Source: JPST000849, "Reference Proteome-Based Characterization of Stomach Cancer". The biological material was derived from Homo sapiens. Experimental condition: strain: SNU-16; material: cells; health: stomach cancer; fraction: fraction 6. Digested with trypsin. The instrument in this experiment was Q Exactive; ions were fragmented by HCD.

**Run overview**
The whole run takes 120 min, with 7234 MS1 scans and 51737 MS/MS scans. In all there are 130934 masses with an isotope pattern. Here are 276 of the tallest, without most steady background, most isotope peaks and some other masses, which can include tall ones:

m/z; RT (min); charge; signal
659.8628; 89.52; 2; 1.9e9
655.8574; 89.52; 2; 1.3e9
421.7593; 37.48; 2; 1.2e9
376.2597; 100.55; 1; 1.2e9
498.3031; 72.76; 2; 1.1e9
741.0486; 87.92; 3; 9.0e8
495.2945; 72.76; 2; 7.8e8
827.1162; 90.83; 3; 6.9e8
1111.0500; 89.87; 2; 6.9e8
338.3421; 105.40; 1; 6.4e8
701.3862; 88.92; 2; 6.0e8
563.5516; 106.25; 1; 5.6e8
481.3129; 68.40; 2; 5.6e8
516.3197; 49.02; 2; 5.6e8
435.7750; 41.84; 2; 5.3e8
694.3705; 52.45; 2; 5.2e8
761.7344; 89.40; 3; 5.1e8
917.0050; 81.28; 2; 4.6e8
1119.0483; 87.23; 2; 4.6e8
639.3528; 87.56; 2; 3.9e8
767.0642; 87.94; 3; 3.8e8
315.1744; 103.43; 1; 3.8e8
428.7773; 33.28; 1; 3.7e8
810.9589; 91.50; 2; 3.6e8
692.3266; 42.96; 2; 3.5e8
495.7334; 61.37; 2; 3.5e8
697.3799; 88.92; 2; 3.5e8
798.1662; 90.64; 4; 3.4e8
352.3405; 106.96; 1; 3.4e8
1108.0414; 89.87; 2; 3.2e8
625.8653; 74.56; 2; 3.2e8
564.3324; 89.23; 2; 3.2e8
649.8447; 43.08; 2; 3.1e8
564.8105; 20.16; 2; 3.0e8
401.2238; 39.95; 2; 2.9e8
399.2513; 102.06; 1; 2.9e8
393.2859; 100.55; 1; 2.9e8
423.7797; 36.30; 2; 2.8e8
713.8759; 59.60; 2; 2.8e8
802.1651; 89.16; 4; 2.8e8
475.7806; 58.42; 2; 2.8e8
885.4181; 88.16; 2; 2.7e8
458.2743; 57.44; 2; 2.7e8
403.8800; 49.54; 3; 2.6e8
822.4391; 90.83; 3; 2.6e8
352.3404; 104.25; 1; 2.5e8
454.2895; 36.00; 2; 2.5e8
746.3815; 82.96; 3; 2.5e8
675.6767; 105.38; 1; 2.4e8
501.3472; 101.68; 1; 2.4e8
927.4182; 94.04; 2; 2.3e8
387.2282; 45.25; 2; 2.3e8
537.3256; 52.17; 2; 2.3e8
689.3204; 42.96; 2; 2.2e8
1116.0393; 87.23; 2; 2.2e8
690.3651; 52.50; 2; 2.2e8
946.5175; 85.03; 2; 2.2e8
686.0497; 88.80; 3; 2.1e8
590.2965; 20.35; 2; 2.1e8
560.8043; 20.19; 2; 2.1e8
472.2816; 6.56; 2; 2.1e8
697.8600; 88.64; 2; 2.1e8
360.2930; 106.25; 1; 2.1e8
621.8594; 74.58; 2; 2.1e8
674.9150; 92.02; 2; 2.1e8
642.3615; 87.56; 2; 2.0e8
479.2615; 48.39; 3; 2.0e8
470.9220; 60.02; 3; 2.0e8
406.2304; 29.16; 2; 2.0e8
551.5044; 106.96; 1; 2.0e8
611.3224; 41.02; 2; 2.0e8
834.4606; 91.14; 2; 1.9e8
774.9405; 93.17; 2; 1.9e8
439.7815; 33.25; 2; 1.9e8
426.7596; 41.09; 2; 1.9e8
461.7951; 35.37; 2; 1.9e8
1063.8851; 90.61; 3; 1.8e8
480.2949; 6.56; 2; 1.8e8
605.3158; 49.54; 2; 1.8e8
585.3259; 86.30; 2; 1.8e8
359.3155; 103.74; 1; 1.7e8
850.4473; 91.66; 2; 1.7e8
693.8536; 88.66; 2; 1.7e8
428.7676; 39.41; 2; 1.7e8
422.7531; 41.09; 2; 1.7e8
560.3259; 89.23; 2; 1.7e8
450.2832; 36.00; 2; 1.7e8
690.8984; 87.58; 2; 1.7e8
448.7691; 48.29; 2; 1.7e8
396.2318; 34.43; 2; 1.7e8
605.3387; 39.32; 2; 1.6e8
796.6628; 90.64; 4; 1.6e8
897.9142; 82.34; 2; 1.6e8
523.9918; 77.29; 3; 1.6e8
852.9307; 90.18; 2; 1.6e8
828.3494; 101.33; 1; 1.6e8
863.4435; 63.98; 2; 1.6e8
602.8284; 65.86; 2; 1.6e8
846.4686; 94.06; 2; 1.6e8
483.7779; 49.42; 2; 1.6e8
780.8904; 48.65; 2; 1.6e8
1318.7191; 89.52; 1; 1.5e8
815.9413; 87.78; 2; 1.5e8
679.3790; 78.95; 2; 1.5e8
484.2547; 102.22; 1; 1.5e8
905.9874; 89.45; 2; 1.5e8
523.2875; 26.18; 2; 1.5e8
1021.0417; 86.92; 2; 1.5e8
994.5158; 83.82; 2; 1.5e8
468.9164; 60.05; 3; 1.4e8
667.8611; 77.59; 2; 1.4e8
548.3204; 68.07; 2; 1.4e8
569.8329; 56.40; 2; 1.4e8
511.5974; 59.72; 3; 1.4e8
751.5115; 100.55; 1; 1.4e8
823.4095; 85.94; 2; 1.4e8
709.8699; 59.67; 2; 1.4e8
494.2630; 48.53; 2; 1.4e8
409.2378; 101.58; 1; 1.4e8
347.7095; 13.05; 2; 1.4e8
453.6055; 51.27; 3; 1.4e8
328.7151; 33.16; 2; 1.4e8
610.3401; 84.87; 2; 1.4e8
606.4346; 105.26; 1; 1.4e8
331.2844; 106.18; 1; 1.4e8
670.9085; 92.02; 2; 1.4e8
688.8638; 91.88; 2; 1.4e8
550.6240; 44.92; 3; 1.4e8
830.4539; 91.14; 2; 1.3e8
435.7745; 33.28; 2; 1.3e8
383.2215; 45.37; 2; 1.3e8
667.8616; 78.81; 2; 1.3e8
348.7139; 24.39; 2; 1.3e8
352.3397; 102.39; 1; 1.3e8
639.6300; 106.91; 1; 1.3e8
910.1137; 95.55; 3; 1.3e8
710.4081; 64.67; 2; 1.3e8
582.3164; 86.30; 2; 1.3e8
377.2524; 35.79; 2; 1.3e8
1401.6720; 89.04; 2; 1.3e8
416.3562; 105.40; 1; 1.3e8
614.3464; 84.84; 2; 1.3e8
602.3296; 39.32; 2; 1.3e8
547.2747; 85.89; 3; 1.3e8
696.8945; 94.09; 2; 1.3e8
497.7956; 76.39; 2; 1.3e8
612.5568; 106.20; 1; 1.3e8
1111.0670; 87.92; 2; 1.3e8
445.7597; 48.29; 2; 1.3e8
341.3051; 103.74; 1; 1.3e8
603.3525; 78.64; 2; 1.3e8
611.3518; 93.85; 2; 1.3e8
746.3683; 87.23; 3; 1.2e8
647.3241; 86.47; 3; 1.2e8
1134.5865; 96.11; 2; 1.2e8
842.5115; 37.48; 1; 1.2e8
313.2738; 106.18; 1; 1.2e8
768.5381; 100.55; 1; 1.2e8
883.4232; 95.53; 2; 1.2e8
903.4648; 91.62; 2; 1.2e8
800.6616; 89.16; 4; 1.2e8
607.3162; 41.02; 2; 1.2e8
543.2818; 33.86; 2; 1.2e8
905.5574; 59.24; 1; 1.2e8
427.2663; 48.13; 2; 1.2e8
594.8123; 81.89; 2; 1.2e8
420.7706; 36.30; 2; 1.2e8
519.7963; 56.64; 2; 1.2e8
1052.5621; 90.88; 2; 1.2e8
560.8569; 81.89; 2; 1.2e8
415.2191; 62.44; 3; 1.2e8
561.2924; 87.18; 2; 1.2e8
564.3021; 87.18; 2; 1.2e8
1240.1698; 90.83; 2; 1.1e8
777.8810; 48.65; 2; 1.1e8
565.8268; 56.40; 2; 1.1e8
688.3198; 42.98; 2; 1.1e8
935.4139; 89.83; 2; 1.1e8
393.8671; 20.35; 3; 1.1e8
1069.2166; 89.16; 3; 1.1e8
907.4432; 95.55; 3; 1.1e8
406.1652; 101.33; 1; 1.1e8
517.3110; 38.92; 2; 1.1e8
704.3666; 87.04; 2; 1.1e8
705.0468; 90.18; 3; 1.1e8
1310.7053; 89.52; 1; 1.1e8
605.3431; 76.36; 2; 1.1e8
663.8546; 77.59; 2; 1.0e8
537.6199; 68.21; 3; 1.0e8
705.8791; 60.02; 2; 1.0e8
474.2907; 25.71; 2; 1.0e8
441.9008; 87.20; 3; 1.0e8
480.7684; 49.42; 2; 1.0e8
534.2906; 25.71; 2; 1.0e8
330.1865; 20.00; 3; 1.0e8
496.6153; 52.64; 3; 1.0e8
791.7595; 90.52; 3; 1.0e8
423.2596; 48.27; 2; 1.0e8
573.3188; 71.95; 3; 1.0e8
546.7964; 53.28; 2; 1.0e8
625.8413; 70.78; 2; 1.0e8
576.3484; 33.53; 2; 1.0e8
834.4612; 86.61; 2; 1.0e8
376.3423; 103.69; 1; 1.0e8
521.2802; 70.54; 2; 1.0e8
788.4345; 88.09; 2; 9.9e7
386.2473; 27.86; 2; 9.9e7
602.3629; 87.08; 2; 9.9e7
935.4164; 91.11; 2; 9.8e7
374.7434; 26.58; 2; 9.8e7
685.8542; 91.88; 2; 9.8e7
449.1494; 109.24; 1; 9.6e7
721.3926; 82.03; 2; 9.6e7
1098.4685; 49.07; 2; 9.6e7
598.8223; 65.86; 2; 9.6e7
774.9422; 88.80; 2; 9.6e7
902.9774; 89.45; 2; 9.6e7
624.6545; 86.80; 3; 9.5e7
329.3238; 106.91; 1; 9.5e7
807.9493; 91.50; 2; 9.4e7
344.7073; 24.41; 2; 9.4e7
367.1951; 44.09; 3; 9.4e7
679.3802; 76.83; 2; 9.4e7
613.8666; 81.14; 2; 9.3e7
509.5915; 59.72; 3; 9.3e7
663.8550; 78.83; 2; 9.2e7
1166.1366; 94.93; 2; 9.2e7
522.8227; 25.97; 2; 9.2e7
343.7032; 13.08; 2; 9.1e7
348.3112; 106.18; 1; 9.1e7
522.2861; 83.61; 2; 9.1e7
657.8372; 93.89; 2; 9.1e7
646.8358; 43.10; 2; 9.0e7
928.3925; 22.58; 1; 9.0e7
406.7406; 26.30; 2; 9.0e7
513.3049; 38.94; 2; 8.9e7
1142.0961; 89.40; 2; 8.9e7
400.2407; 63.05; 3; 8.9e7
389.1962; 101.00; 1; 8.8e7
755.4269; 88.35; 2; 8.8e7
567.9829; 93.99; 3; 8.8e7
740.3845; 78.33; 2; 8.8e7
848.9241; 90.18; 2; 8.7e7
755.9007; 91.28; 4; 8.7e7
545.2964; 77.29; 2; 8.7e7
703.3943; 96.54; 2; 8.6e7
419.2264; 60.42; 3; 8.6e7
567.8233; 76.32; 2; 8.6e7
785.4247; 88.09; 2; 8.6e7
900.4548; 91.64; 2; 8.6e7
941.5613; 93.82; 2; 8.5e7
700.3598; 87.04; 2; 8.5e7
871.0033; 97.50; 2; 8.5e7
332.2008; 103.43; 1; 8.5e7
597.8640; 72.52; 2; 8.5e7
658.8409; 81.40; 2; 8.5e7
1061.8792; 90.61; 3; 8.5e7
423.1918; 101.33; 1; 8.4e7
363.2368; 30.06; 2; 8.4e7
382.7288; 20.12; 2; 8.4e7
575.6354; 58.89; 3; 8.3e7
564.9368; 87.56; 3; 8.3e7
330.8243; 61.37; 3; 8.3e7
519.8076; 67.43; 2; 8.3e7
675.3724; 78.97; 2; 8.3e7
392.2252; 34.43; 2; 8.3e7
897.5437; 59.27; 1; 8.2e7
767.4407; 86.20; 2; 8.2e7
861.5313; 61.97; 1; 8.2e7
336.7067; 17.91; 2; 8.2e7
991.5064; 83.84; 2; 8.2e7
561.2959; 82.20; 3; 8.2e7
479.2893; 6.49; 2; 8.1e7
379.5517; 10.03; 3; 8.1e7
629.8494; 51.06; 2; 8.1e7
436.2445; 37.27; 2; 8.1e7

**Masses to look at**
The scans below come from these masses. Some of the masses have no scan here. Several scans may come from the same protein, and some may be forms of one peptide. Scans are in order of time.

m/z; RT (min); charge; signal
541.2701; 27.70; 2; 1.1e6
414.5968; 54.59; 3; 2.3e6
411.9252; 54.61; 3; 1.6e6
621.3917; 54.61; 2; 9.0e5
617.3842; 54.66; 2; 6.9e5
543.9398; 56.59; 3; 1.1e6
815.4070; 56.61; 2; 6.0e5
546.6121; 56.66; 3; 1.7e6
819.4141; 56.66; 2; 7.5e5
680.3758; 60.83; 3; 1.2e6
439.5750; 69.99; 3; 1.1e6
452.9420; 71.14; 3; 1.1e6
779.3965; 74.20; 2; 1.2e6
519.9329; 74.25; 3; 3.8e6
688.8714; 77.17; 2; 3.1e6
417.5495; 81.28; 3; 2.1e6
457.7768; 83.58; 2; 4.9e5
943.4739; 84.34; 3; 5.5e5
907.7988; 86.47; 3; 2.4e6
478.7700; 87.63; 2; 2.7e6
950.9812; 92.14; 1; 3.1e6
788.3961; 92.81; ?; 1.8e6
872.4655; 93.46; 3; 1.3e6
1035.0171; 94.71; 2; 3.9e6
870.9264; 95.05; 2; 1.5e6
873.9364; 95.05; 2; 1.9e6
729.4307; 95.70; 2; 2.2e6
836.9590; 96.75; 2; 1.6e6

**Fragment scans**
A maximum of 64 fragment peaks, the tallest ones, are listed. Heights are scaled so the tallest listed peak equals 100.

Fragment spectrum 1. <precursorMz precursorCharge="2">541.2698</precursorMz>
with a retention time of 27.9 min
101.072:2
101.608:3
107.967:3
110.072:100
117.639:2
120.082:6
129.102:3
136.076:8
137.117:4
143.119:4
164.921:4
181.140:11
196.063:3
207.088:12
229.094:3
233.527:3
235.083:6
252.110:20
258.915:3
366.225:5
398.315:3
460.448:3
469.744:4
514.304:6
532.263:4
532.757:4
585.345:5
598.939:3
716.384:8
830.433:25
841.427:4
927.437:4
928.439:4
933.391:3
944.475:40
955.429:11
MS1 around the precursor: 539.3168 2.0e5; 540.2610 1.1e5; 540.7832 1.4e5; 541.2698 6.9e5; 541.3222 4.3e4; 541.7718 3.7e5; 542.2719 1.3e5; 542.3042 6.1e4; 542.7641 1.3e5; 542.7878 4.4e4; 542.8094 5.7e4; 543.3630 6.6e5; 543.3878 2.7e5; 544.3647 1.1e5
Fragment assignments: y1 +R[Label:13C(6)] (181.14), y4 +SFV (514.30), y5 +A (585.35), y6 +M (716.38), y7 +N (830.43), y8 +N (944.48), b2 +HN (252.11), y8-NH3 (927.44), b2-NH3 (235.08), p-H2O++ (532.26), p-NH3++ (532.76), internal NN (229.09), Imm-H (110.07), Imm-F (120.08), y8-NH3 isotope (928.44)
Likeliest peptide: HNNMASFVR[Label:13C(6)] (prob. 99%)

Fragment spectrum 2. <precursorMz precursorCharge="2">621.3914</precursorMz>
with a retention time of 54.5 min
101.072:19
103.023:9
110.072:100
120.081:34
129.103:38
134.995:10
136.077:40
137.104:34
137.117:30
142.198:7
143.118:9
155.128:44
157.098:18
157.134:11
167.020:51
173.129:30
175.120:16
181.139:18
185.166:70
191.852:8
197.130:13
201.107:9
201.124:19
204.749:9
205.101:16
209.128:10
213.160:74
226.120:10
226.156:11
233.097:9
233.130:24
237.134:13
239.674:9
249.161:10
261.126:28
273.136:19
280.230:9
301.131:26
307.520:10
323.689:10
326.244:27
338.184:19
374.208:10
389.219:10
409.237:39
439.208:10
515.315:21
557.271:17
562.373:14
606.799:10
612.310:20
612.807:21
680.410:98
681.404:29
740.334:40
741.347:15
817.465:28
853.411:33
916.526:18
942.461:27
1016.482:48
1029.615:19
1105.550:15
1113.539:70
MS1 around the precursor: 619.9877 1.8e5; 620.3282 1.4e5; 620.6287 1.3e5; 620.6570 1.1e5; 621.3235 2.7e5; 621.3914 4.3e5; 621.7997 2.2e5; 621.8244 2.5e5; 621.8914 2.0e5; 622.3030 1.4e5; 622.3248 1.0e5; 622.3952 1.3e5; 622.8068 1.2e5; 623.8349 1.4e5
Fragment assignments: y1 +K[Label:13C(6)15N(2)] (155.13), y6 (680.41), y7 +H (817.47), y7++ (409.24), y9 +IV (1029.62), y9++ (515.32), b2 +LV (213.16), b3 +I (326.24), b5 +VH (562.37), y1-H2O (137.12), a2 (185.17), Imm-H (110.07)
Likeliest peptide: LVIVHPEVTVK[Label:13C(6)15N(2)] (prob. 99%)

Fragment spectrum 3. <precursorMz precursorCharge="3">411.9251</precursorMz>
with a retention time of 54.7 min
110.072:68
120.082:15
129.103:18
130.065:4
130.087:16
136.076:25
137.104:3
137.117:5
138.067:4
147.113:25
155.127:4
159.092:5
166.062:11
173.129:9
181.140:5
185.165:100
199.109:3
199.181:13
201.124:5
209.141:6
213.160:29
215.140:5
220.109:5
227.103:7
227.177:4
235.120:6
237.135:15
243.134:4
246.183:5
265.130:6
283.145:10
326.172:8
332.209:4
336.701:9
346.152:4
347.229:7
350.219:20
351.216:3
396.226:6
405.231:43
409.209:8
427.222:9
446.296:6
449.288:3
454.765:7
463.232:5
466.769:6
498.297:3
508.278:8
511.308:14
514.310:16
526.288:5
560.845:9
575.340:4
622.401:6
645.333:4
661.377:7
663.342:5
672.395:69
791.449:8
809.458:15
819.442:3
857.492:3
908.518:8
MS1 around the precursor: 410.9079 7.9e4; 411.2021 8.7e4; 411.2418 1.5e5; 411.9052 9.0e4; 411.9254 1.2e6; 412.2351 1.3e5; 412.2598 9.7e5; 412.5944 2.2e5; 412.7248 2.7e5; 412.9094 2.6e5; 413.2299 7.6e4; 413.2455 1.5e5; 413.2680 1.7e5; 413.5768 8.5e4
Compared with scan 2, the neutral mass is about 8.01 Da lighter. The peaks in common include scan 2's b2. Moved by the same mass, divided by the ion's charge: that scan's y1 to 147.11, y6 to 672.40, y7 to 809.46, y7++ to 405.23, y9++ to 511.31.
Fragment assignments: y1 +K (147.11), y2 +V (246.18), y3 +T (347.23), y4 +V (446.30), y5 +E (575.34), y6 +P (672.40), y6++ (336.70), y7 +H (809.46), y7++ (405.23), y8 +V (908.52), y8++ (454.77), y9++ +I (511.31), y10++ +V (560.85), b2 +LV (213.16), y1-H2O (129.10), y1-NH3 (130.09), y4-NH3++ (215.14), y7-H2O (791.45), y7-H2O++ (396.23), a2 (185.17), internal VT-CO (173.13), internal PE-CO (199.11), internal VT (201.12), internal VH-CO (209.14), internal PE (227.10), internal HP (235.12), internal VH (237.14), internal PEV (326.17), internal IVH (350.22), internal PEVT (427.22), internal VIVH (449.29), internal VHPE (463.23), internal PEVTV (526.29), Imm-H (110.07)
Likeliest peptide: LVIVHPEVTVK (prob. 99%)

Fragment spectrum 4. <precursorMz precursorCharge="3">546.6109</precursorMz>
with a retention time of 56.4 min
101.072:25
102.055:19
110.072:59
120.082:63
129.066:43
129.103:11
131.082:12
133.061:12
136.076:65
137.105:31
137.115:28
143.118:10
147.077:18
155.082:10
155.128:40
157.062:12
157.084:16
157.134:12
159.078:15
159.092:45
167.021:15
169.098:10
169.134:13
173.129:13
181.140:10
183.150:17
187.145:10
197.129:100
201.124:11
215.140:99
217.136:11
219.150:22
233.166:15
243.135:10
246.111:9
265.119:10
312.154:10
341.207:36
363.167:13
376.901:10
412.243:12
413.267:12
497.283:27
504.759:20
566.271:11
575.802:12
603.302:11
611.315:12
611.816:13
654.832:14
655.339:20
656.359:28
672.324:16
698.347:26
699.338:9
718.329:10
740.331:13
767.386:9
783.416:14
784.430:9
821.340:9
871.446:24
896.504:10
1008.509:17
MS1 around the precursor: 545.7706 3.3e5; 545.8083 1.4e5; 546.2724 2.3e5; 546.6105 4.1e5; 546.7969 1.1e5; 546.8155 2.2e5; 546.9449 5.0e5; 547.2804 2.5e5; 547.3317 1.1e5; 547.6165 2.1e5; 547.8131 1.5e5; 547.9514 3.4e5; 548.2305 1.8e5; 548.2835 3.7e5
Fragment assignments: y1 +K[Label:13C(6)15N(2)] (155.13), y2 +W (341.21), y3 +A (412.24), y5 +PF (656.36), y6 +Q (784.43), y7 +S (871.45), y8 +H (1008.51), y8++ (504.76), y10++ +AA (575.80), y11++ +A (611.32), y12++ +S (654.83), y13++ +S (698.35), b2 +EI (243.14), y1-H2O (137.12), y6-NH3 (767.39), b3-H2O (312.15), a1 (102.06), a2 (215.14), internal SA-CO (131.08), internal SA (159.08), internal IS-CO (173.13), internal IS (201.12), Imm-Q (101.07), Imm-H (110.07), Imm-F (120.08), Imm-W (159.09), y11++ isotope (611.82), y12++ isotope (655.34)
Likeliest peptide: EISSAAAHSQPFAWK[Label:13C(6)15N(2)] (prob. 99%)

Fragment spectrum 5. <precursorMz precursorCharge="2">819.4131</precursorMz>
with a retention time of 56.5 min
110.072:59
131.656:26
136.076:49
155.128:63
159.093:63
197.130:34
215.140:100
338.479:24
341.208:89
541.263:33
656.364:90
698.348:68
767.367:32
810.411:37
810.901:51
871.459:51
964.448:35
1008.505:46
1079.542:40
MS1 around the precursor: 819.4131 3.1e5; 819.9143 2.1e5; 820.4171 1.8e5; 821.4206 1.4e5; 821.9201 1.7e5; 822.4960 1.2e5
Same neutral mass as scan 4, in a different charge state and at about the same time. Recurring here: scan 4's y1, y2, y5, y7, y8 and y13++.
Fragment assignments: y1 +K[Label:13C(6)15N(2)] (155.13), y2 +W (341.21), y5 +PFA (656.36), y7 +SQ (871.46), y8 +H (1008.51), y9 +A (1079.54), y13++ (698.35), b8 (767.37), b6-H2O (541.26), b10-H2O (964.45), a2 (215.14), p-H2O++ (810.41), p-NH3++ (810.90), Imm-H (110.07), Imm-W (159.09)
Likeliest peptide: EISSAAAHSQPFAWK[Label:13C(6)15N(2)] (prob. 99%)

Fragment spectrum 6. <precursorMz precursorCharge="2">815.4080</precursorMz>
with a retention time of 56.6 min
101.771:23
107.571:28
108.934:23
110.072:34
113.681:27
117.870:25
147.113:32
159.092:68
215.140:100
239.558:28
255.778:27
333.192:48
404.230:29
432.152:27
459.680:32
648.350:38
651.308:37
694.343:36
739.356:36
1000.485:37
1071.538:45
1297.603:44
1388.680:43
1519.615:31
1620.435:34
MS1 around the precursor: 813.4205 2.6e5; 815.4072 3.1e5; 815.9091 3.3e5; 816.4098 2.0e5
Relative to scan 4, this peptide measures about 8.01 Da lighter. Shifted by that mass: that scan's y1 to 147.11, y2 to 333.19, y3 to 404.23, y5 to 648.35, y8 to 1000.49.
Fragment assignments: y1 +K (147.11), y2 +W (333.19), y3 +A (404.23), y5 +PF (648.35), y8 +HSQ (1000.49), y9 +A (1071.54), y13++ (694.34), b13 (1297.60), a2 (215.14), Imm-H (110.07), Imm-W (159.09)
Likeliest peptide: EISSAAAHSQPFAWK (prob. 99%)

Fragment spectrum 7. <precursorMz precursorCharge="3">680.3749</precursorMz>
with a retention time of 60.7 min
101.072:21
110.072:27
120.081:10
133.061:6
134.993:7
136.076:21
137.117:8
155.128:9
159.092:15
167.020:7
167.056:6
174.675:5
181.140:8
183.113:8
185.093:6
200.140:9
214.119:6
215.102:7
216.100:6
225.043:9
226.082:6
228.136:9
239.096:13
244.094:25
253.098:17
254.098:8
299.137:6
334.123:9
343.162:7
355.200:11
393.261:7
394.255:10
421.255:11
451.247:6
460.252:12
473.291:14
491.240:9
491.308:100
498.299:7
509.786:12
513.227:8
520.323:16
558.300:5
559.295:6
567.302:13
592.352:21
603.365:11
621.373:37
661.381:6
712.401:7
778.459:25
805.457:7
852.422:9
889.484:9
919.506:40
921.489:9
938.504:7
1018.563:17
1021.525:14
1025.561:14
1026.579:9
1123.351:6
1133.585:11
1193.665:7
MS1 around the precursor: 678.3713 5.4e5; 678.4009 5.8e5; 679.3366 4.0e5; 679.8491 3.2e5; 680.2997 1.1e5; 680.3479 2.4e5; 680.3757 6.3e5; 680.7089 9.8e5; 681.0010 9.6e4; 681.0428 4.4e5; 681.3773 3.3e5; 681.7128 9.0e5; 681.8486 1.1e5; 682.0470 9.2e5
Fragment assignments: y1 +K[Label:13C(6)15N(2)] (155.13), y4 +PAA (394.26), y5 +P (491.31), y6 +T (592.35), y8 +VS (778.46), y10 +DQ (1021.53), b4 (421.26), b5 +V (520.32), b6 +T (621.37), b8 +PS (805.46), b9 +N (919.51), b9++ (460.25), b10 +V (1018.56), b10++ (509.79), b11 +D (1133.59), b11++ (567.30), y1-H2O (137.12), y7-H2O (661.38), y9-NH3 (889.48), b6-H2O (603.37), b9-H2O++ (451.25), b11-H2O++ (558.30), a4 (393.26), internal PS (185.09), internal QV-CO (200.14), internal NV (214.12), internal VD (215.10), internal DQ-CO (216.10), internal QV (228.14), internal DQ (244.09), internal PSN (299.14), internal VDQ (343.16), internal PSNVD (513.23), Imm-Q (101.07), Imm-H (110.07)
Likeliest peptide: LGLHVTPSNVDQVSTPPAAK[Label:13C(6)15N(2)] (prob. 99%)

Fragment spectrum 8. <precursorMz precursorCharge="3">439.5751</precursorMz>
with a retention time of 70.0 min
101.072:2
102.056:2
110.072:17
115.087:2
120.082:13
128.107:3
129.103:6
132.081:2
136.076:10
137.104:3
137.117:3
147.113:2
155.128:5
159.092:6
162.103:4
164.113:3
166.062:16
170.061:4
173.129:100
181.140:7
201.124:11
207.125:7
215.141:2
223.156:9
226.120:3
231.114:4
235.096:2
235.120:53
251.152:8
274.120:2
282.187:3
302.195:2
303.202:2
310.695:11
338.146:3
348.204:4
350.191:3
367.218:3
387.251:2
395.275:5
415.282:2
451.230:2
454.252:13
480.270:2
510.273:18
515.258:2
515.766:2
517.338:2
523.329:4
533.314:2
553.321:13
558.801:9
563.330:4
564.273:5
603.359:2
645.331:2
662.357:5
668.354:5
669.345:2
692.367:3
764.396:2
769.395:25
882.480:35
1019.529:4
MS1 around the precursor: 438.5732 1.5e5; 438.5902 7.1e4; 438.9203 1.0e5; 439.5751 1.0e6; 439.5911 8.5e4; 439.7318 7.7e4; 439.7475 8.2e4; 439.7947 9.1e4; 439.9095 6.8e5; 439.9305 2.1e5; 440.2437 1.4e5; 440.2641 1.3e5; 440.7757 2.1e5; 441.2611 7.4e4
Fragment assignments: y1 +R[Label:13C(6)] (181.14), y2 +W (367.22), y3 +S (454.25), y4 +V (553.32), y5 +D (668.35), y6 +T (769.40), y7 +I (882.48), y8++ +H (510.27), y9++ +P (558.80), b2 +SL (201.12), b7 (764.40), y1-NH3 (164.11), y2-NH3 (350.19), a2 (173.13), internal PH-CO (207.13), internal IT (215.14), internal HI-CO (223.16), internal PH (235.12), internal HI (251.15), internal SW (274.12), internal LPH (348.20), Imm-H (110.07), Imm-W (159.09)
Likeliest peptide: SLPHITDVSWR[Label:13C(6)] (prob. 99%)

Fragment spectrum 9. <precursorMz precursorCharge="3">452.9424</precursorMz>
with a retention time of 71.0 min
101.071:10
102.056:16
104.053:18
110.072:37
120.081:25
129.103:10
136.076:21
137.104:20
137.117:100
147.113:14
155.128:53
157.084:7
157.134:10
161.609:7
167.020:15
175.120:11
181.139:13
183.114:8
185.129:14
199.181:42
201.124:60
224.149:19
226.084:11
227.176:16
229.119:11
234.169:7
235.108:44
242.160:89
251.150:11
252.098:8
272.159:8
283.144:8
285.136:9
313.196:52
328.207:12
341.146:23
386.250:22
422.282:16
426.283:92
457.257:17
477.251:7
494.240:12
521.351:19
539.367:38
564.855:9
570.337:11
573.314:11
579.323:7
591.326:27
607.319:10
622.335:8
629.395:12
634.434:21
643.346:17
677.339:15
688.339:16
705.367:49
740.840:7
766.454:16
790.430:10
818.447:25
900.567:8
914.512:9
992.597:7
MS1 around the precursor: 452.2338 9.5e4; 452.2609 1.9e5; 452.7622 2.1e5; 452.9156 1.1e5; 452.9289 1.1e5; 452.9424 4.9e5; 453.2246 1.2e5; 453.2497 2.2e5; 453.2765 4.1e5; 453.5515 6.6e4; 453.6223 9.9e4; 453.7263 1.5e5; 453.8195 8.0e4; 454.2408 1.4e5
Fragment assignments: y1 +K[Label:13C(6)15N(2)] (155.13), y2 +S (242.16), y3 +A (313.20), y4 +L (426.28), y5 +L (539.37), y9 (992.60), y10++ +K[Label:13C(6)15N(2)] (564.86), b2 +DL (229.12), b5 +K[Label:13C(6)15N(2)]PE (591.33), b6 +N (705.37), b7 +L (818.45), y1-H2O (137.12), y2-H2O (224.15), y5-H2O (521.35), y6-H2O (634.43), b5-H2O (573.31), b6-NH3 (688.34), b8-NH3 (914.51), a2 (201.12), internal LA-CO (157.13), internal LA (185.13), internal LL-CO (199.18), internal LL (227.18), internal K[Label:13C(6)15N(2)]P (234.17), internal LAS (272.16), internal PEN (341.15), Imm-E (102.06)
Likeliest peptide: DLK[Label:13C(6)15N(2)]PENLLLASK[Label:13C(6)15N(2)] (prob. 99%)

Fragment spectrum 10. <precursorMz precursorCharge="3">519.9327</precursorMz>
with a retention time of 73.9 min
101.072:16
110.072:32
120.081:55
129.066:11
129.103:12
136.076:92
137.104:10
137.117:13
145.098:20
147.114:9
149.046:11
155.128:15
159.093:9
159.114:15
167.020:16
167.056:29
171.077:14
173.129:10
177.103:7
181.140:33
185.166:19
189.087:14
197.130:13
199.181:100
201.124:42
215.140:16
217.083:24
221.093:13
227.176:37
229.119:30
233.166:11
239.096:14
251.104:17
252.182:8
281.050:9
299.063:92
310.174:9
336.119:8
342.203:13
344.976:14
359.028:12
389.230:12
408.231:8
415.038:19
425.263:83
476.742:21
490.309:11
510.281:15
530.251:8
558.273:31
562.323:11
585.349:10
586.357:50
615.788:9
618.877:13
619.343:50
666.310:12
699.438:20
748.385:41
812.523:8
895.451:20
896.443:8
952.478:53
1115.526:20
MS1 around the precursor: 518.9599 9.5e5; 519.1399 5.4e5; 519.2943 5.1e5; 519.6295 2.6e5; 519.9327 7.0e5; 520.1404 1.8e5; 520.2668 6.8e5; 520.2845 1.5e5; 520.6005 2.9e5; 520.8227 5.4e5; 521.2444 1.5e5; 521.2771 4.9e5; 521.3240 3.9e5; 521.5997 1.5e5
Fragment assignments: y1 +R[Label:13C(6)] (181.14), y3 +PF (425.26), y4 +H (562.32), y5 +G (619.34), y5++ (310.17), y6 +E (748.39), y7 +F (895.45), y8 +G (952.48), y8++ (476.74), y9++ +Y (558.27), y11++ +TD (666.31), b2 +IL (227.18), b11++ (615.79), y3-NH3 (408.23), a2 (199.18), internal TD-CO (189.09), internal LT-H2O (197.13), internal LT (215.14), internal TD (217.08), internal YG (221.09), internal DYG (336.12), Imm-H (110.07), Imm-F (120.08), Imm-Y (136.08)
Likeliest peptide: ILTDYGFEGHPFR[Label:13C(6)] (prob. 99%)

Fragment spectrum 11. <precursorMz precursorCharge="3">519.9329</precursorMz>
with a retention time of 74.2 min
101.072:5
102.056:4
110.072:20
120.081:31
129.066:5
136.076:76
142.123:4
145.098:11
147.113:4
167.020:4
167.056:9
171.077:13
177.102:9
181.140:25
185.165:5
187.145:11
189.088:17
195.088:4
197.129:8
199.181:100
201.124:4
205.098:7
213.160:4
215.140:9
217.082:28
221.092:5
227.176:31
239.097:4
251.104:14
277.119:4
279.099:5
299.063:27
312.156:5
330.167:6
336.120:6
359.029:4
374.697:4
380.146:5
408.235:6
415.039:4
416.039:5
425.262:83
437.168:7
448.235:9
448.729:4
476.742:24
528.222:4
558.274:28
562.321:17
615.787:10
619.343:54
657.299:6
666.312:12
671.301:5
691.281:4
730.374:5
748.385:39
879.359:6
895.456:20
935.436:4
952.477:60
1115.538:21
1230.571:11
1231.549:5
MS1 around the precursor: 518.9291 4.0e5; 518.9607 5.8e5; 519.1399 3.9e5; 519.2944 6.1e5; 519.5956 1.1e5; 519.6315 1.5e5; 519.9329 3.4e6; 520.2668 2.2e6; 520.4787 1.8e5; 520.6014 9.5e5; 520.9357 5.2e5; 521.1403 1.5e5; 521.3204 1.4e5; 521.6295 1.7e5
The same precursor as scan 10 and at about the same time. The peaks in common include scan 10's y4, y5, y6, y7, y8, y8++, y9++ and y11++.
Fragment assignments: y1 +R[Label:13C(6)] (181.14), y3 +PF (425.26), y4 +H (562.32), y5 +G (619.34), y6 +E (748.39), y6++ (374.70), y7 +F (895.46), y7++ (448.24), y8 +G (952.48), y8++ (476.74), y9 +Y (1115.54), y9++ (558.27), y11++ +TD (666.31), b2 +IL (227.18), y3-NH3 (408.24), y6-H2O (730.37), y11-H2O++ (657.30), a2 (199.18), internal GF-CO (177.10), internal LT-CO (187.15), internal TD-CO (189.09), internal GH (195.09), internal LT-H2O (197.13), internal GF (205.10), internal LT (215.14), internal TD (217.08), internal YG (221.09), internal DY-CO (251.10), internal FE (277.12), internal DY (279.10), internal LTD-H2O (312.16), internal LTD (330.17), internal DYG (336.12), internal TDY (380.15), internal TDYG (437.17), Imm-E (102.06), Imm-H (110.07), Imm-F (120.08), Imm-Y (136.08)
Likeliest peptide: ILTDYGFEGHPFR[Label:13C(6)] (prob. 99%)

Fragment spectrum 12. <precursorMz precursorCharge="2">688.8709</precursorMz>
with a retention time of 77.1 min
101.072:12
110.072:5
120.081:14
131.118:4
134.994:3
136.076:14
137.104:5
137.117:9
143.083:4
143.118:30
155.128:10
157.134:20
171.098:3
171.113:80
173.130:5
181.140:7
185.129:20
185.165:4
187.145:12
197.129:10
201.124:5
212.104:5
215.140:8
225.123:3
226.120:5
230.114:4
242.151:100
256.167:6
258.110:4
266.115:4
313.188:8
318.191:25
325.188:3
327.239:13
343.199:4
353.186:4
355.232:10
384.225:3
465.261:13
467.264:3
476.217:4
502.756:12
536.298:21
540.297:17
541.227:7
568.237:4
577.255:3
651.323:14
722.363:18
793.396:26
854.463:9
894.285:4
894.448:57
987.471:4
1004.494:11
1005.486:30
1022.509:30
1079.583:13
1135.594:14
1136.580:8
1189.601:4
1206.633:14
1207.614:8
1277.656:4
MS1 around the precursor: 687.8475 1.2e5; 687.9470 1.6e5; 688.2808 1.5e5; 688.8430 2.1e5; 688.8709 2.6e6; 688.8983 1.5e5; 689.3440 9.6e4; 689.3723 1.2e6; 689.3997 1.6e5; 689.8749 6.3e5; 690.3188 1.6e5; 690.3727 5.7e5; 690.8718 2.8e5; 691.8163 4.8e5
Fragment assignments: y1 +K[Label:13C(6)15N(2)] (155.13), y2 +Y (318.19), y3 +F (465.26), y4 +A (536.30), y5 +D (651.32), y6 +A (722.36), y7 +A (793.40), y8 +T (894.45), y9 +Q (1022.51), y10 +L (1135.59), y11 +A (1206.63), y12 +A (1277.66), b2 +VA (171.11), b3 +A (242.15), b4 +L (355.23), y1-H2O (137.12), y9-H2O (1004.49), y9-NH3 (1005.49), y9-H2O++ (502.76), y11-NH3 (1189.60), a2 (143.12), a4 (327.24), internal AA (143.08), internal AL-CO (157.13), internal AL (185.13), internal QT-H2O (212.10), internal QT (230.11), internal AAL (256.17), internal AAD (258.11), internal ALQ (313.19), internal LQT-H2O (325.19), internal LQT (343.20), internal AALQ (384.23), Imm-Q (101.07), Imm-F (120.08), Imm-Y (136.08)
Likeliest peptide: VAALQTAADAFYK[Label:13C(6)15N(2)] (prob. 99%)

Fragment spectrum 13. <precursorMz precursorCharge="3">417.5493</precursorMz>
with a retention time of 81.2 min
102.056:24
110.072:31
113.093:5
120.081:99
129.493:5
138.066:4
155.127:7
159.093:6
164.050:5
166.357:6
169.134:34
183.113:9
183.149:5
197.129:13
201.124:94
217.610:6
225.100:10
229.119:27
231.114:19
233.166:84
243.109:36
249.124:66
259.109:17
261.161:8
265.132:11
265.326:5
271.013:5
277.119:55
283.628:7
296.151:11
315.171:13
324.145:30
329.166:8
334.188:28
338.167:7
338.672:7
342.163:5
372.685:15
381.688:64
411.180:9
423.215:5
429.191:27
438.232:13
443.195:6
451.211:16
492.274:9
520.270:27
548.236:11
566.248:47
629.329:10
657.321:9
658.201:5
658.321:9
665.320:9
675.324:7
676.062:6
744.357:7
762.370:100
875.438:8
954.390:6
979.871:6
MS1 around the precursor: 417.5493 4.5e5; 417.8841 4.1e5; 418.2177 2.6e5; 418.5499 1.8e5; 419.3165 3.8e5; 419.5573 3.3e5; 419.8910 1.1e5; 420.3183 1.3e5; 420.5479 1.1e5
Fragment assignments: y2 +HS (243.11), y3 +W (429.19), y4 +H (566.25), y4++ (283.63), y5 +V (665.32), y6 +P (762.37), y6++ (381.69), y7++ +L (438.23), b2 +VE (229.12), y2-H2O (225.10), y3-H2O (411.18), y4-H2O (548.24), y6-H2O (744.36), y6-H2O++ (372.69), a2 (201.12), internal PV-CO (169.13), internal PV (197.13), internal FL-CO (233.17), internal EF-CO (249.12), internal EF-H2O (259.11), internal FL (261.16), internal EF (277.12), internal HW-CO (296.15), internal HW (324.15), internal PVH (334.19), internal VHW (423.22), internal PVHW (520.27), Imm-E (102.06), Imm-H (110.07), Imm-F (120.08), Imm-W (159.09)
Likeliest peptide: VEFLPVHWHS (prob. 99%)

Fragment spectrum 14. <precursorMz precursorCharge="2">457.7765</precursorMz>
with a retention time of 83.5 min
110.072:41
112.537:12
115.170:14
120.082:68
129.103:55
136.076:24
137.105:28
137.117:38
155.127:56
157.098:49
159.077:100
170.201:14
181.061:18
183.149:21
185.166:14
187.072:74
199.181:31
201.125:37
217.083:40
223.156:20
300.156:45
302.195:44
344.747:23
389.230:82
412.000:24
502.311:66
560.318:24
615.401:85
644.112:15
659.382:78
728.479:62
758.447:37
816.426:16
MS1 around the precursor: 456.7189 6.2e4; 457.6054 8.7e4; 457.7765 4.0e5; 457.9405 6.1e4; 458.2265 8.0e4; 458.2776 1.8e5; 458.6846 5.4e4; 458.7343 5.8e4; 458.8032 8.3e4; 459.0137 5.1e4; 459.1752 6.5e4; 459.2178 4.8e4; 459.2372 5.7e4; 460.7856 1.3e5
Fragment assignments: y1 +K[Label:13C(6)15N(2)] (155.13), y2 +F (302.20), y3 +S (389.23), y4 +L (502.31), y5 +L (615.40), y6 +L (728.48), b2 +DA (187.07), b3 +L (300.16), y1-H2O (137.12), a2 (159.08), internal LS (201.13), Imm-F (120.08)
Likeliest peptide: DALLLSFK[Label:13C(6)15N(2)] (prob. 99%)

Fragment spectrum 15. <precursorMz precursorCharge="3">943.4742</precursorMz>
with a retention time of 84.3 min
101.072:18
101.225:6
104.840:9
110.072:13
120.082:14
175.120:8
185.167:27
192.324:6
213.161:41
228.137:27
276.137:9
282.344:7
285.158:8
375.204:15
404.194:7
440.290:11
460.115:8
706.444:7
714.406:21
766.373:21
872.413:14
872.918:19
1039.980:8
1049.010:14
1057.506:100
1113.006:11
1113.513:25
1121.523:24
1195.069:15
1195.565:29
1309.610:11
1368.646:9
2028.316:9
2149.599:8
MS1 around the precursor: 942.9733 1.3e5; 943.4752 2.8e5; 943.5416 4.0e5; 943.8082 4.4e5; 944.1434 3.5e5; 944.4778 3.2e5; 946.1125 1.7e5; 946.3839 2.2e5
Fragment assignments: y1 +R (175.12), y6 (714.41), y13++ (766.37), y15++ +PD (872.41), y19++ (1057.51), y21++ +FQ (1195.07), b2 +VI (213.16), b4 +VQ (440.29), a2 (185.17), internal VQ (228.14), internal QF (276.14), internal VQF (375.20), internal QFQ (404.19), Imm-Q (101.07), Imm-F (120.08), y15++ isotope (872.92), y21++ isotope (1195.57)
Likeliest peptide: VIVQFQPSSVPDEWGTTQDGQTRPR (prob. 90%)

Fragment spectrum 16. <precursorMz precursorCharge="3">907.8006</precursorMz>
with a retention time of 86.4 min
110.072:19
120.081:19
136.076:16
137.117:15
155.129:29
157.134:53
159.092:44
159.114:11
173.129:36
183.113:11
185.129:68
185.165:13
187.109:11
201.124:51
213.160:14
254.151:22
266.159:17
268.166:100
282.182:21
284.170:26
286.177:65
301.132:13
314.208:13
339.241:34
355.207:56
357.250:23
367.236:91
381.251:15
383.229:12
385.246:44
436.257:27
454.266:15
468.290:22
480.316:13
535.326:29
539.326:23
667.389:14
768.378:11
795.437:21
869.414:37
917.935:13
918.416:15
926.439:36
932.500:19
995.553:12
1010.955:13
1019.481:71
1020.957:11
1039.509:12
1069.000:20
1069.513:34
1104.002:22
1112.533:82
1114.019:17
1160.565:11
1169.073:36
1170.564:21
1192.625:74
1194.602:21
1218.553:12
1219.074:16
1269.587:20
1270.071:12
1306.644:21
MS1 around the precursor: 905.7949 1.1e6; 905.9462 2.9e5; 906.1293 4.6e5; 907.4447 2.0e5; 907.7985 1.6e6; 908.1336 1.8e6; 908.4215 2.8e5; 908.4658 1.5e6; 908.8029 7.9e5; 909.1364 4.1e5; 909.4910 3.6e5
Fragment assignments: y1 +K[Label:13C(6)15N(2)] (155.13), y2 +E (284.17), y3 +A (355.21), y4 +L (468.29), y5 +A (539.33), y6 +Q (667.39), y7 +Q (795.44), y8 +H (932.50), y10 +PY (1192.63), y11 +N (1306.64), y13++ +TQ (768.38), y15++ +SD (869.41), y16++ +N (926.44), y17++ +W (1019.48), y18++ +V (1069.00), y19++ +S (1112.53), y20++ +I (1169.07), b2 +LA (185.13), b3 +T (286.18), b4 +V (385.25), y1-H2O (137.12), y2-H2O (266.16), y16-NH3++ (917.94), y17-NH3++ (1010.96), y19-NH3++ (1104.00), y20-NH3++ (1160.57), b3-H2O (268.17), b4-H2O (367.24), b5-H2O (480.32), a2 (157.13), a4 (357.25), internal SV-CO (159.11), internal TV-CO (173.13), internal TV-H2O (183.11), internal VI-CO (185.17), internal SV (187.11), internal TV (201.12), internal VI (213.16), internal WN (301.13), internal TVI (314.21), Imm-H (110.07), Imm-Y (136.08), Imm-W (159.09)
Likeliest peptide: LATVISVWNSDTQNPYHQQALAEK[Label:13C(6)15N(2)] (prob. 99%)

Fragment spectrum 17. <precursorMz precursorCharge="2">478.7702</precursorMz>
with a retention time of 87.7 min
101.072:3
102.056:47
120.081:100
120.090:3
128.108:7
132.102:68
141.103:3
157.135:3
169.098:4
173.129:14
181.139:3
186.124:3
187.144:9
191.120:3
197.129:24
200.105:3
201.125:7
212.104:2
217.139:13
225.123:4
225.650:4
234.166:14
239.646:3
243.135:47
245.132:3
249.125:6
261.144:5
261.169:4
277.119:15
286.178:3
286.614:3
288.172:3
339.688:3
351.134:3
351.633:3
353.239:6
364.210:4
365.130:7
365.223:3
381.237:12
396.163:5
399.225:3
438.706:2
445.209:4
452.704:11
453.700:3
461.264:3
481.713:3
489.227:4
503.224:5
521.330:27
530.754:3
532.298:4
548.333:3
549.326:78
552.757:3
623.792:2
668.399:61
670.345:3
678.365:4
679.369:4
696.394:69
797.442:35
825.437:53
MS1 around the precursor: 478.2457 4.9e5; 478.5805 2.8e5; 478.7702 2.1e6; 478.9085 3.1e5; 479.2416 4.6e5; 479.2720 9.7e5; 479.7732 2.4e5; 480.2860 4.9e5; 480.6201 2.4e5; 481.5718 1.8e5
Fragment assignments: y1 +L (132.10), y2 +E (261.14), b2 +AR[Label:13C(6)] (234.17), b3 +F (381.24), b4++ +P (239.65), b5 +A (549.33), b6 +F (696.39), b7 +E (825.44), y2-H2O (243.14), b2-NH3 (217.14), b3-NH3 (364.21), b4-NH3 (461.26), b5-NH3 (532.30), b6-NH3 (679.37), a3 (353.24), a5 (521.33), a6 (668.40), a7 (797.44), internal PA-CO (141.10), internal PA (169.10), internal FE-CO (249.13), internal FE (277.12), internal PAFE (445.21), Imm-E (102.06), Imm-F (120.08)
Likeliest peptide: AR[Label:13C(6)]FPAFEL (prob. 99%)

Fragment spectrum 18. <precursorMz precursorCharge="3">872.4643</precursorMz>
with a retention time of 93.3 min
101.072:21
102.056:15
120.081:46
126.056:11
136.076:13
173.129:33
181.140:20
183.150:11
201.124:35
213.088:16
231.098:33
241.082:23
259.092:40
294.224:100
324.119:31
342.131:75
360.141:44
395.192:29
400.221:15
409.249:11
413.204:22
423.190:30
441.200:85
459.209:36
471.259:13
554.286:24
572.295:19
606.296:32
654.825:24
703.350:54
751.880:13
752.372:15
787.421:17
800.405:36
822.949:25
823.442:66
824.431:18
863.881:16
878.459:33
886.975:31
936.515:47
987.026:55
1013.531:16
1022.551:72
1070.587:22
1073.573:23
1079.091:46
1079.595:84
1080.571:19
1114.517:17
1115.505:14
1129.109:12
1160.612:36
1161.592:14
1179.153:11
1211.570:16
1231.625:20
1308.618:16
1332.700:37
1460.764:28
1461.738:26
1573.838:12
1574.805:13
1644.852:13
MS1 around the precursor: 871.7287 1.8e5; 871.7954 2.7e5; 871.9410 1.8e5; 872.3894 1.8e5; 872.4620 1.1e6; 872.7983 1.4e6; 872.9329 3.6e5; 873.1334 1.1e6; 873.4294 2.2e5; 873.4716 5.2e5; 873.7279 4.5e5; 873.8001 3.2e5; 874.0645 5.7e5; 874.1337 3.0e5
Fragment assignments: y1 +R[Label:13C(6)] (181.14), y2 +L (294.22), y3 +D (409.25), y7 (823.44), y8 +L (936.52), y9 +H (1073.57), y10 +S (1160.61), y12 +TA (1332.70), y13 +Q (1460.76), y14 +L (1573.84), y14++ (787.42), y15 +A (1644.85), y15++ (822.95), y16++ +Q (886.98), y18++ +TV (987.03), y19++ +A (1022.55), y20++ +L (1079.09), y22++ +TV (1179.15), b2 +EE (259.09), b3 +T (360.14), b4 +V (459.21), b5 +L (572.30), b22++ (1161.59), y16-NH3++ (878.46), y19-H2O++ (1013.53), y20-NH3++ (1070.59), b2-H2O (241.08), b3-H2O (342.13), b4-H2O (441.20), b5-H2O (554.29), a1 (102.06), a2 (231.10), internal TV-CO (173.13), internal TV (201.12), internal ATVQ (400.22), Imm-Q (101.07), y20++ isotope (1079.60)
Likeliest peptide: EETVLATVQALQTASHLSQQADLR[Label:13C(6)] (prob. 99%)

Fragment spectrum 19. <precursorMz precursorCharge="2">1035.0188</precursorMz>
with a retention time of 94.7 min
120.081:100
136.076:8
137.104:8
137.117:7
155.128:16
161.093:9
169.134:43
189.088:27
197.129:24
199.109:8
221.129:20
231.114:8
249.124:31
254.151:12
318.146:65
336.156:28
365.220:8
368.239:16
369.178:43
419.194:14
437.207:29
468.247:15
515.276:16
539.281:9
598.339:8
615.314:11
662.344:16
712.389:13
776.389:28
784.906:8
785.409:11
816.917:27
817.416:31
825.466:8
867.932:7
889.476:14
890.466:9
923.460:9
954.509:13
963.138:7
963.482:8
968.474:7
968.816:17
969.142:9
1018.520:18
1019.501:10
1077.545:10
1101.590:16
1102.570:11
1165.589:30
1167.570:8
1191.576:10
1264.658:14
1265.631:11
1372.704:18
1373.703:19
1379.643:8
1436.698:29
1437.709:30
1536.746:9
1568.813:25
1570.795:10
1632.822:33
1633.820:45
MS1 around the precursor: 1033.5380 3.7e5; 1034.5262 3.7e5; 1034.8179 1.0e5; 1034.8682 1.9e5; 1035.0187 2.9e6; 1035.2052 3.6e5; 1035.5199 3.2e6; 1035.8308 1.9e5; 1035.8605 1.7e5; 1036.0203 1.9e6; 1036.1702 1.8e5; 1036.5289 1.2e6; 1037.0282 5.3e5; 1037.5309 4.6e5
Fragment assignments: y1 +K[Label:13C(6)15N(2)] (155.13), y3 +NV (368.24), y4 +M[Oxidation] (515.28), y5 +F (662.34), y6 +N (776.39), y7 +L (889.48), y8 +E (1018.52), y9 +F (1165.59), y10 +V (1264.66), y12 +GD (1436.70), y14 +PV (1632.82), y14++ (816.92), b2 +TS (189.09), b3 +F (336.16), b4 +T (437.21), y1-H2O (137.12), y6-CH4SO (712.39), y9-CH4SO (1101.59), y12-CH4SO (1372.70), b3-H2O (318.15), b4-H2O (419.19), b6-H2O (615.31), b14-H2O (1536.75), a2 (161.09), internal PV-CO (169.13), internal PV (197.13), internal TP (199.11), internal FT-CO (221.13), internal FT-H2O (231.11), internal FT (249.12), internal PVG (254.15), internal PVGD (369.18), internal PVGDV (468.25), Imm-F (120.08), y14++ isotope (817.42), y12-CH4SO isotope (1373.70), y12 isotope (1437.71), y14 isotope (1633.82)
Likeliest peptide: TSFTPVGDVFELNFM[Oxidation]NVK[Label:13C(6)15N(2)] (prob. 99%)

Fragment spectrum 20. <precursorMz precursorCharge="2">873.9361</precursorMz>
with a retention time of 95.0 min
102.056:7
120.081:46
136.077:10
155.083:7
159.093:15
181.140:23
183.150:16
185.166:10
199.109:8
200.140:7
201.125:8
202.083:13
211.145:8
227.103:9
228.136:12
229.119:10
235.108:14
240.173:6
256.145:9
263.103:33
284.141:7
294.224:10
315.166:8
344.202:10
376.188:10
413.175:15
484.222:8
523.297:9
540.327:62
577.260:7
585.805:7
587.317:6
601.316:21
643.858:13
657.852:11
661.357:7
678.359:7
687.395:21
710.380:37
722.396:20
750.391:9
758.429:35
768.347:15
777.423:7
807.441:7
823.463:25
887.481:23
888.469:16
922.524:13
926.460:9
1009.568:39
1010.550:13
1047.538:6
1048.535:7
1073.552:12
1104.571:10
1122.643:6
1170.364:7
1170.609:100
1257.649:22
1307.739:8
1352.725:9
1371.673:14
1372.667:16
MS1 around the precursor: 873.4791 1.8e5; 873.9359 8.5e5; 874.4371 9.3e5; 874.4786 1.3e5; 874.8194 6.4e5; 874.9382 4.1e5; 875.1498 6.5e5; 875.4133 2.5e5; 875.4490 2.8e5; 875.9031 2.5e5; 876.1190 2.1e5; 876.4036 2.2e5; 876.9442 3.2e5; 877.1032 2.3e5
Fragment assignments: y1 +R[Label:13C(6)] (181.14), y2 +Y (344.20), y4 +PV (540.33), y5 +F (687.40), y6 +A (758.43), y7 +E (887.48), y8 +W (1073.55), y9 +P (1170.61), y9++ (585.81), y10 +S (1257.65), y11 +N (1371.67), b2 +FD (263.10), b3 +L (376.19), b5 +NS (577.26), y4-NH3 (523.30), a2 (235.11), internal LN-CO (200.14), internal DL-CO (201.13), internal NS (202.08), internal LN (228.14), internal DL (229.12), internal PW-CO (256.15), internal PW (284.14), internal LNS (315.17), internal PWEA (484.22), Imm-E (102.06), Imm-F (120.08), Imm-Y (136.08), Imm-W (159.09), y11 isotope (1372.67)
Likeliest peptide: FDLNSPWEAFPVYR[Label:13C(6)] (prob. 99%)

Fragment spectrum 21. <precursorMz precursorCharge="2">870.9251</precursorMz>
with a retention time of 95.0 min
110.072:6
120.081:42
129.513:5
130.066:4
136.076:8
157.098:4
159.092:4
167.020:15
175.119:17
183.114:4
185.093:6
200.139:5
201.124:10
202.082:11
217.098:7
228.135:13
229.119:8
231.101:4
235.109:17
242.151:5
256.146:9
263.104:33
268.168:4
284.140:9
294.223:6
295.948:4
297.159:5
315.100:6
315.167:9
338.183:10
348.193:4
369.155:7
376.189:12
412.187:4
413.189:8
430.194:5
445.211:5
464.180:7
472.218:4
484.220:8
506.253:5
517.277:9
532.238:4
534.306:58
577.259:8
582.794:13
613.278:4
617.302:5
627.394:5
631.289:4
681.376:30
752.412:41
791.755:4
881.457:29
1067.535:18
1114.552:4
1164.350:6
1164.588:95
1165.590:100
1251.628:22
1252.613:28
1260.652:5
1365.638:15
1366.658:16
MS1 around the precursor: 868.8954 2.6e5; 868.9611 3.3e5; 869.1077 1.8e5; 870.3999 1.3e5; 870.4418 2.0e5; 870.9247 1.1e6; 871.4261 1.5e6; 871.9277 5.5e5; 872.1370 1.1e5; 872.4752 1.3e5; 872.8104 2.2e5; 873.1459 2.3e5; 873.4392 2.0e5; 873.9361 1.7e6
Compared with scan 20, this peptide measures about 6.02 Da lighter. Shared peaks include that scan's b2, b3 and b5. Shifted by that mass: scan 20's y1 to 175.12, y2 to 338.18, y4 to 534.31, y5 to 681.38, y6 to 752.41.
Fragment assignments: y1 +R (175.12), y2 +Y (338.18), y4 +PV (534.31), y5 +F (681.38), y6 +A (752.41), y7 +E (881.46), y8 +W (1067.54), y9 +P (1164.59), y9++ (582.79), y10 +S (1251.63), b2 +FD (263.10), b3 +L (376.19), b5 +NS (577.26), y4-NH3 (517.28), y10-H2O++ (617.30), b4-H2O (472.22), a2 (235.11), a3 (348.19), internal SP-CO (157.10), internal SP (185.09), internal LN-CO (200.14), internal DL-CO (201.12), internal NS (202.08), internal LN (228.14), internal DL (229.12), internal PW-CO (256.15), internal PW (284.14), internal LNS-H2O (297.16), internal LNS (315.17), internal DLNS (430.19), internal EAFP (445.21), internal PWEA (484.22), internal PWEAF (631.29), Imm-F (120.08), Imm-Y (136.08), Imm-W (159.09), y9 isotope (1165.59)
Likeliest peptide: FDLNSPWEAFPVYR (prob. 99%)

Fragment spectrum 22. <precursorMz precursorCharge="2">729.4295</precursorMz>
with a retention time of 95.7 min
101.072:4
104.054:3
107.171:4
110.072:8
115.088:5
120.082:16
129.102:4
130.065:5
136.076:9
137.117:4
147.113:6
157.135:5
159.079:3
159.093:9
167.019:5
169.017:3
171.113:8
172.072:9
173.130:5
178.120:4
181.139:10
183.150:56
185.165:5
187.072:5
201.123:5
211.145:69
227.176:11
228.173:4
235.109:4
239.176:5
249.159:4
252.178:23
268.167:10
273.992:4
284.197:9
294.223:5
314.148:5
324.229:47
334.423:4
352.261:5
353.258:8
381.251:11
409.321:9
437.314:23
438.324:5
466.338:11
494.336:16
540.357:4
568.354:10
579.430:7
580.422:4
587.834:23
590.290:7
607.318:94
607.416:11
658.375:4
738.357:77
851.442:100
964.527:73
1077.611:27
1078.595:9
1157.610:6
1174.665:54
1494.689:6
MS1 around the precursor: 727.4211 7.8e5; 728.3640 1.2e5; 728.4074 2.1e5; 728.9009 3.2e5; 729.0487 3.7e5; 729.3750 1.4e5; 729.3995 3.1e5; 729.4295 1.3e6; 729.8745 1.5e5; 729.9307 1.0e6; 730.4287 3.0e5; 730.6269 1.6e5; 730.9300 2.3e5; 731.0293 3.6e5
Fragment assignments: y1 +R[Label:13C(6)] (181.14), y2 +A (252.18), y5 +PEE (607.32), y6 +M (738.36), y7 +L (851.44), y8 +L (964.53), y9 +L (1077.61), y10 +P (1174.67), y10++ (587.83), b2 +LG (171.11), b3 +L (284.20), b4 +P (381.25), b5 +L (494.34), b6 +L (607.42), y5-NH3 (590.29), a4 (353.26), a5 (466.34), internal LP-CO (183.15), internal LP (211.15), internal LL (227.18), internal GLP (268.17), internal LPL (324.23), internal LPLL (437.31), internal PLLLM (568.35), Imm-M (104.05)
Likeliest peptide: LGLPLLLMPEEAR[Label:13C(6)] (prob. 99%)

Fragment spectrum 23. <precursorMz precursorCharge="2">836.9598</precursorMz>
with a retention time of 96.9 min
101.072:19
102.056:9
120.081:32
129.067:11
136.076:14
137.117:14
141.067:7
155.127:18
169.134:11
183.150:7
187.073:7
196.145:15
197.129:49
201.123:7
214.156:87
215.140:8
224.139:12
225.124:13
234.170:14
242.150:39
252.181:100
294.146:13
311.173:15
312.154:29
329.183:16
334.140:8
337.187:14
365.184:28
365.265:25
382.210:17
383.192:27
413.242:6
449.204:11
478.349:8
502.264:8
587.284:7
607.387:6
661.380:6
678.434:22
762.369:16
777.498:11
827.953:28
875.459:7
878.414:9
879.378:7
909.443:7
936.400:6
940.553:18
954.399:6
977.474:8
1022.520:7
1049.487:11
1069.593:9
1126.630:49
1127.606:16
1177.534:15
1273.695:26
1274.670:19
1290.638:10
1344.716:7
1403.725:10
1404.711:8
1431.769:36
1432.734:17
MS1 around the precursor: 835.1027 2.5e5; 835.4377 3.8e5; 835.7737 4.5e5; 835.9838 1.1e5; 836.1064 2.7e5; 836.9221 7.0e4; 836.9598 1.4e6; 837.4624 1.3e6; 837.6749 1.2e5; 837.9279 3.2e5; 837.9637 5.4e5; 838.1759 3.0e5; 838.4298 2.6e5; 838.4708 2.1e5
Fragment assignments: y1 +K[Label:13C(6)15N(2)] (155.13), y2 +P (252.18), y3 +L (365.27), y4 +I (478.35), y5 +E (607.39), y6 +A (678.43), y7 +V (777.50), y10 +GEY (1126.63), y11 +F (1273.70), y13 +SA (1431.77), b2 +QL (242.15), b3 +S (329.18), y1-H2O (137.12), y2-H2O (234.17), b2-H2O (224.14), b2-NH3 (225.12), b3-H2O (311.17), b3-NH3 (312.15), b4-H2O (382.21), b4-NH3 (383.19), b6-NH3 (587.28), b8-H2O (878.41), b9-H2O (977.47), b10-NH3 (1049.49), b12-H2O (1290.64), b13-H2O (1403.73), b13-NH3 (1404.71), a1 (101.07), a2 (214.16), p-H2O++ (827.95), internal GE (187.07), internal LS (201.12), internal FGE (334.14), internal VAEI (413.24), internal GEYV (449.20), Imm-E (102.06), Imm-F (120.08), Imm-Y (136.08)
Likeliest peptide: QLSAFGEYVAEILPK[Label:13C(6)15N(2)] (prob. 99%)

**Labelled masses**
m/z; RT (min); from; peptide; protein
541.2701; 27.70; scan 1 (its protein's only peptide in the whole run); HNNMASFVR[Label:13C(6)]; HSF1 (or a close relative) (rests on one peptide)
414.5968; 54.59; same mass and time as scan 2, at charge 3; LVIVHPEVTVK[Label:13C(6)15N(2)]; GEMIN4
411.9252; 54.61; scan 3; LVIVHPEVTVK; GEMIN4
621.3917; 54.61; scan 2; LVIVHPEVTVK[Label:13C(6)15N(2)]; GEMIN4
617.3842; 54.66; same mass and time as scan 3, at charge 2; LVIVHPEVTVK; GEMIN4
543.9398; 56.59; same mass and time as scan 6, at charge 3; EISSAAAHSQPFAWK; GEMIN4
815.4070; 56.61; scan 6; EISSAAAHSQPFAWK; GEMIN4
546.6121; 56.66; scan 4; EISSAAAHSQPFAWK[Label:13C(6)15N(2)]; GEMIN4
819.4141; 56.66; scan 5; EISSAAAHSQPFAWK[Label:13C(6)15N(2)]; GEMIN4
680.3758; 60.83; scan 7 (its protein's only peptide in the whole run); LGLHVTPSNVDQVSTPPAAK[Label:13C(6)15N(2)]; BAZ1A (rests on one peptide)
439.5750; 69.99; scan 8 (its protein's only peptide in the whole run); SLPHITDVSWR[Label:13C(6)]; COMMD3 (rests on one peptide)
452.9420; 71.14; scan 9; DLK[Label:13C(6)15N(2)]PENLLLASK[Label:13C(6)15N(2)]; CAMK2B (or a close relative)
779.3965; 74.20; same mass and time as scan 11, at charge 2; ILTDYGFEGHPFR[Label:13C(6)]; NDUFS3
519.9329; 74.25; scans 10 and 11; ILTDYGFEGHPFR[Label:13C(6)]; NDUFS3
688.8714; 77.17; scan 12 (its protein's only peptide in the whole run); VAALQTAADAFYK[Label:13C(6)15N(2)]; VPS16 (rests on one peptide)
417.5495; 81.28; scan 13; VEFLPVHWHS; SEC23IP
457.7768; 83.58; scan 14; DALLLSFK[Label:13C(6)15N(2)]; CPSF1
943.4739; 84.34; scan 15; VIVQFQPSSVPDEWGTTQDGQTRPR; SEC23IP
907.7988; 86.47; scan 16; LATVISVWNSDTQNPYHQQALAEK[Label:13C(6)15N(2)]; GEMIN4
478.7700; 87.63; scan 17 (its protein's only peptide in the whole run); AR[Label:13C(6)]FPAFEL; LANCL1 (rests on one peptide)
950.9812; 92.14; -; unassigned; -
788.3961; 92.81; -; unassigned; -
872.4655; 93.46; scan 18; EETVLATVQALQTASHLSQQADLR[Label:13C(6)]; RPN2
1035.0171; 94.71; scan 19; TSFTPVGDVFELNFM[Oxidation]NVK[Label:13C(6)15N(2)]; RPN2
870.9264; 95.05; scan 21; FDLNSPWEAFPVYR; NDUFS3
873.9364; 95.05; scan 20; FDLNSPWEAFPVYR[Label:13C(6)]; NDUFS3
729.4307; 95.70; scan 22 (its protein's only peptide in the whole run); LGLPLLLMPEEAR[Label:13C(6)]; TSEN34 (rests on one peptide)
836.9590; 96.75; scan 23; QLSAFGEYVAEILPK[Label:13C(6)15N(2)]; NDUFS3

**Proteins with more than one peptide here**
- Scans 2, 3, 4, 5, 6 and 16: 3 peptides of Gem-associated protein 4 (GEMIN4, P57678). These scans cover residues 52-66, 269-292 and 552-562 of its 1058 residues.
- Scans 10, 11, 20, 21 and 23: 3 peptides of NADH dehydrogenase [ubiquinone] iron-sulfur protein 3, mitochondrial (NDUFS3, O75489). These scans cover residues 57-71, 187-199 and 233-246 of its 264 residues.
- Scans 13 and 15: 2 peptides of SEC23-interacting protein (SEC23IP, Q9Y6Y8). These scans cover residues 398-422 and 495-504 of its 1000 residues.
- Scans 18 and 19: 2 peptides of Dolichyl-diphosphooligosaccharide--protein glycosyltransferase subunit 2 (RPN2, P04844). These scans cover residues 155-178 and 323-340 of its 631 residues.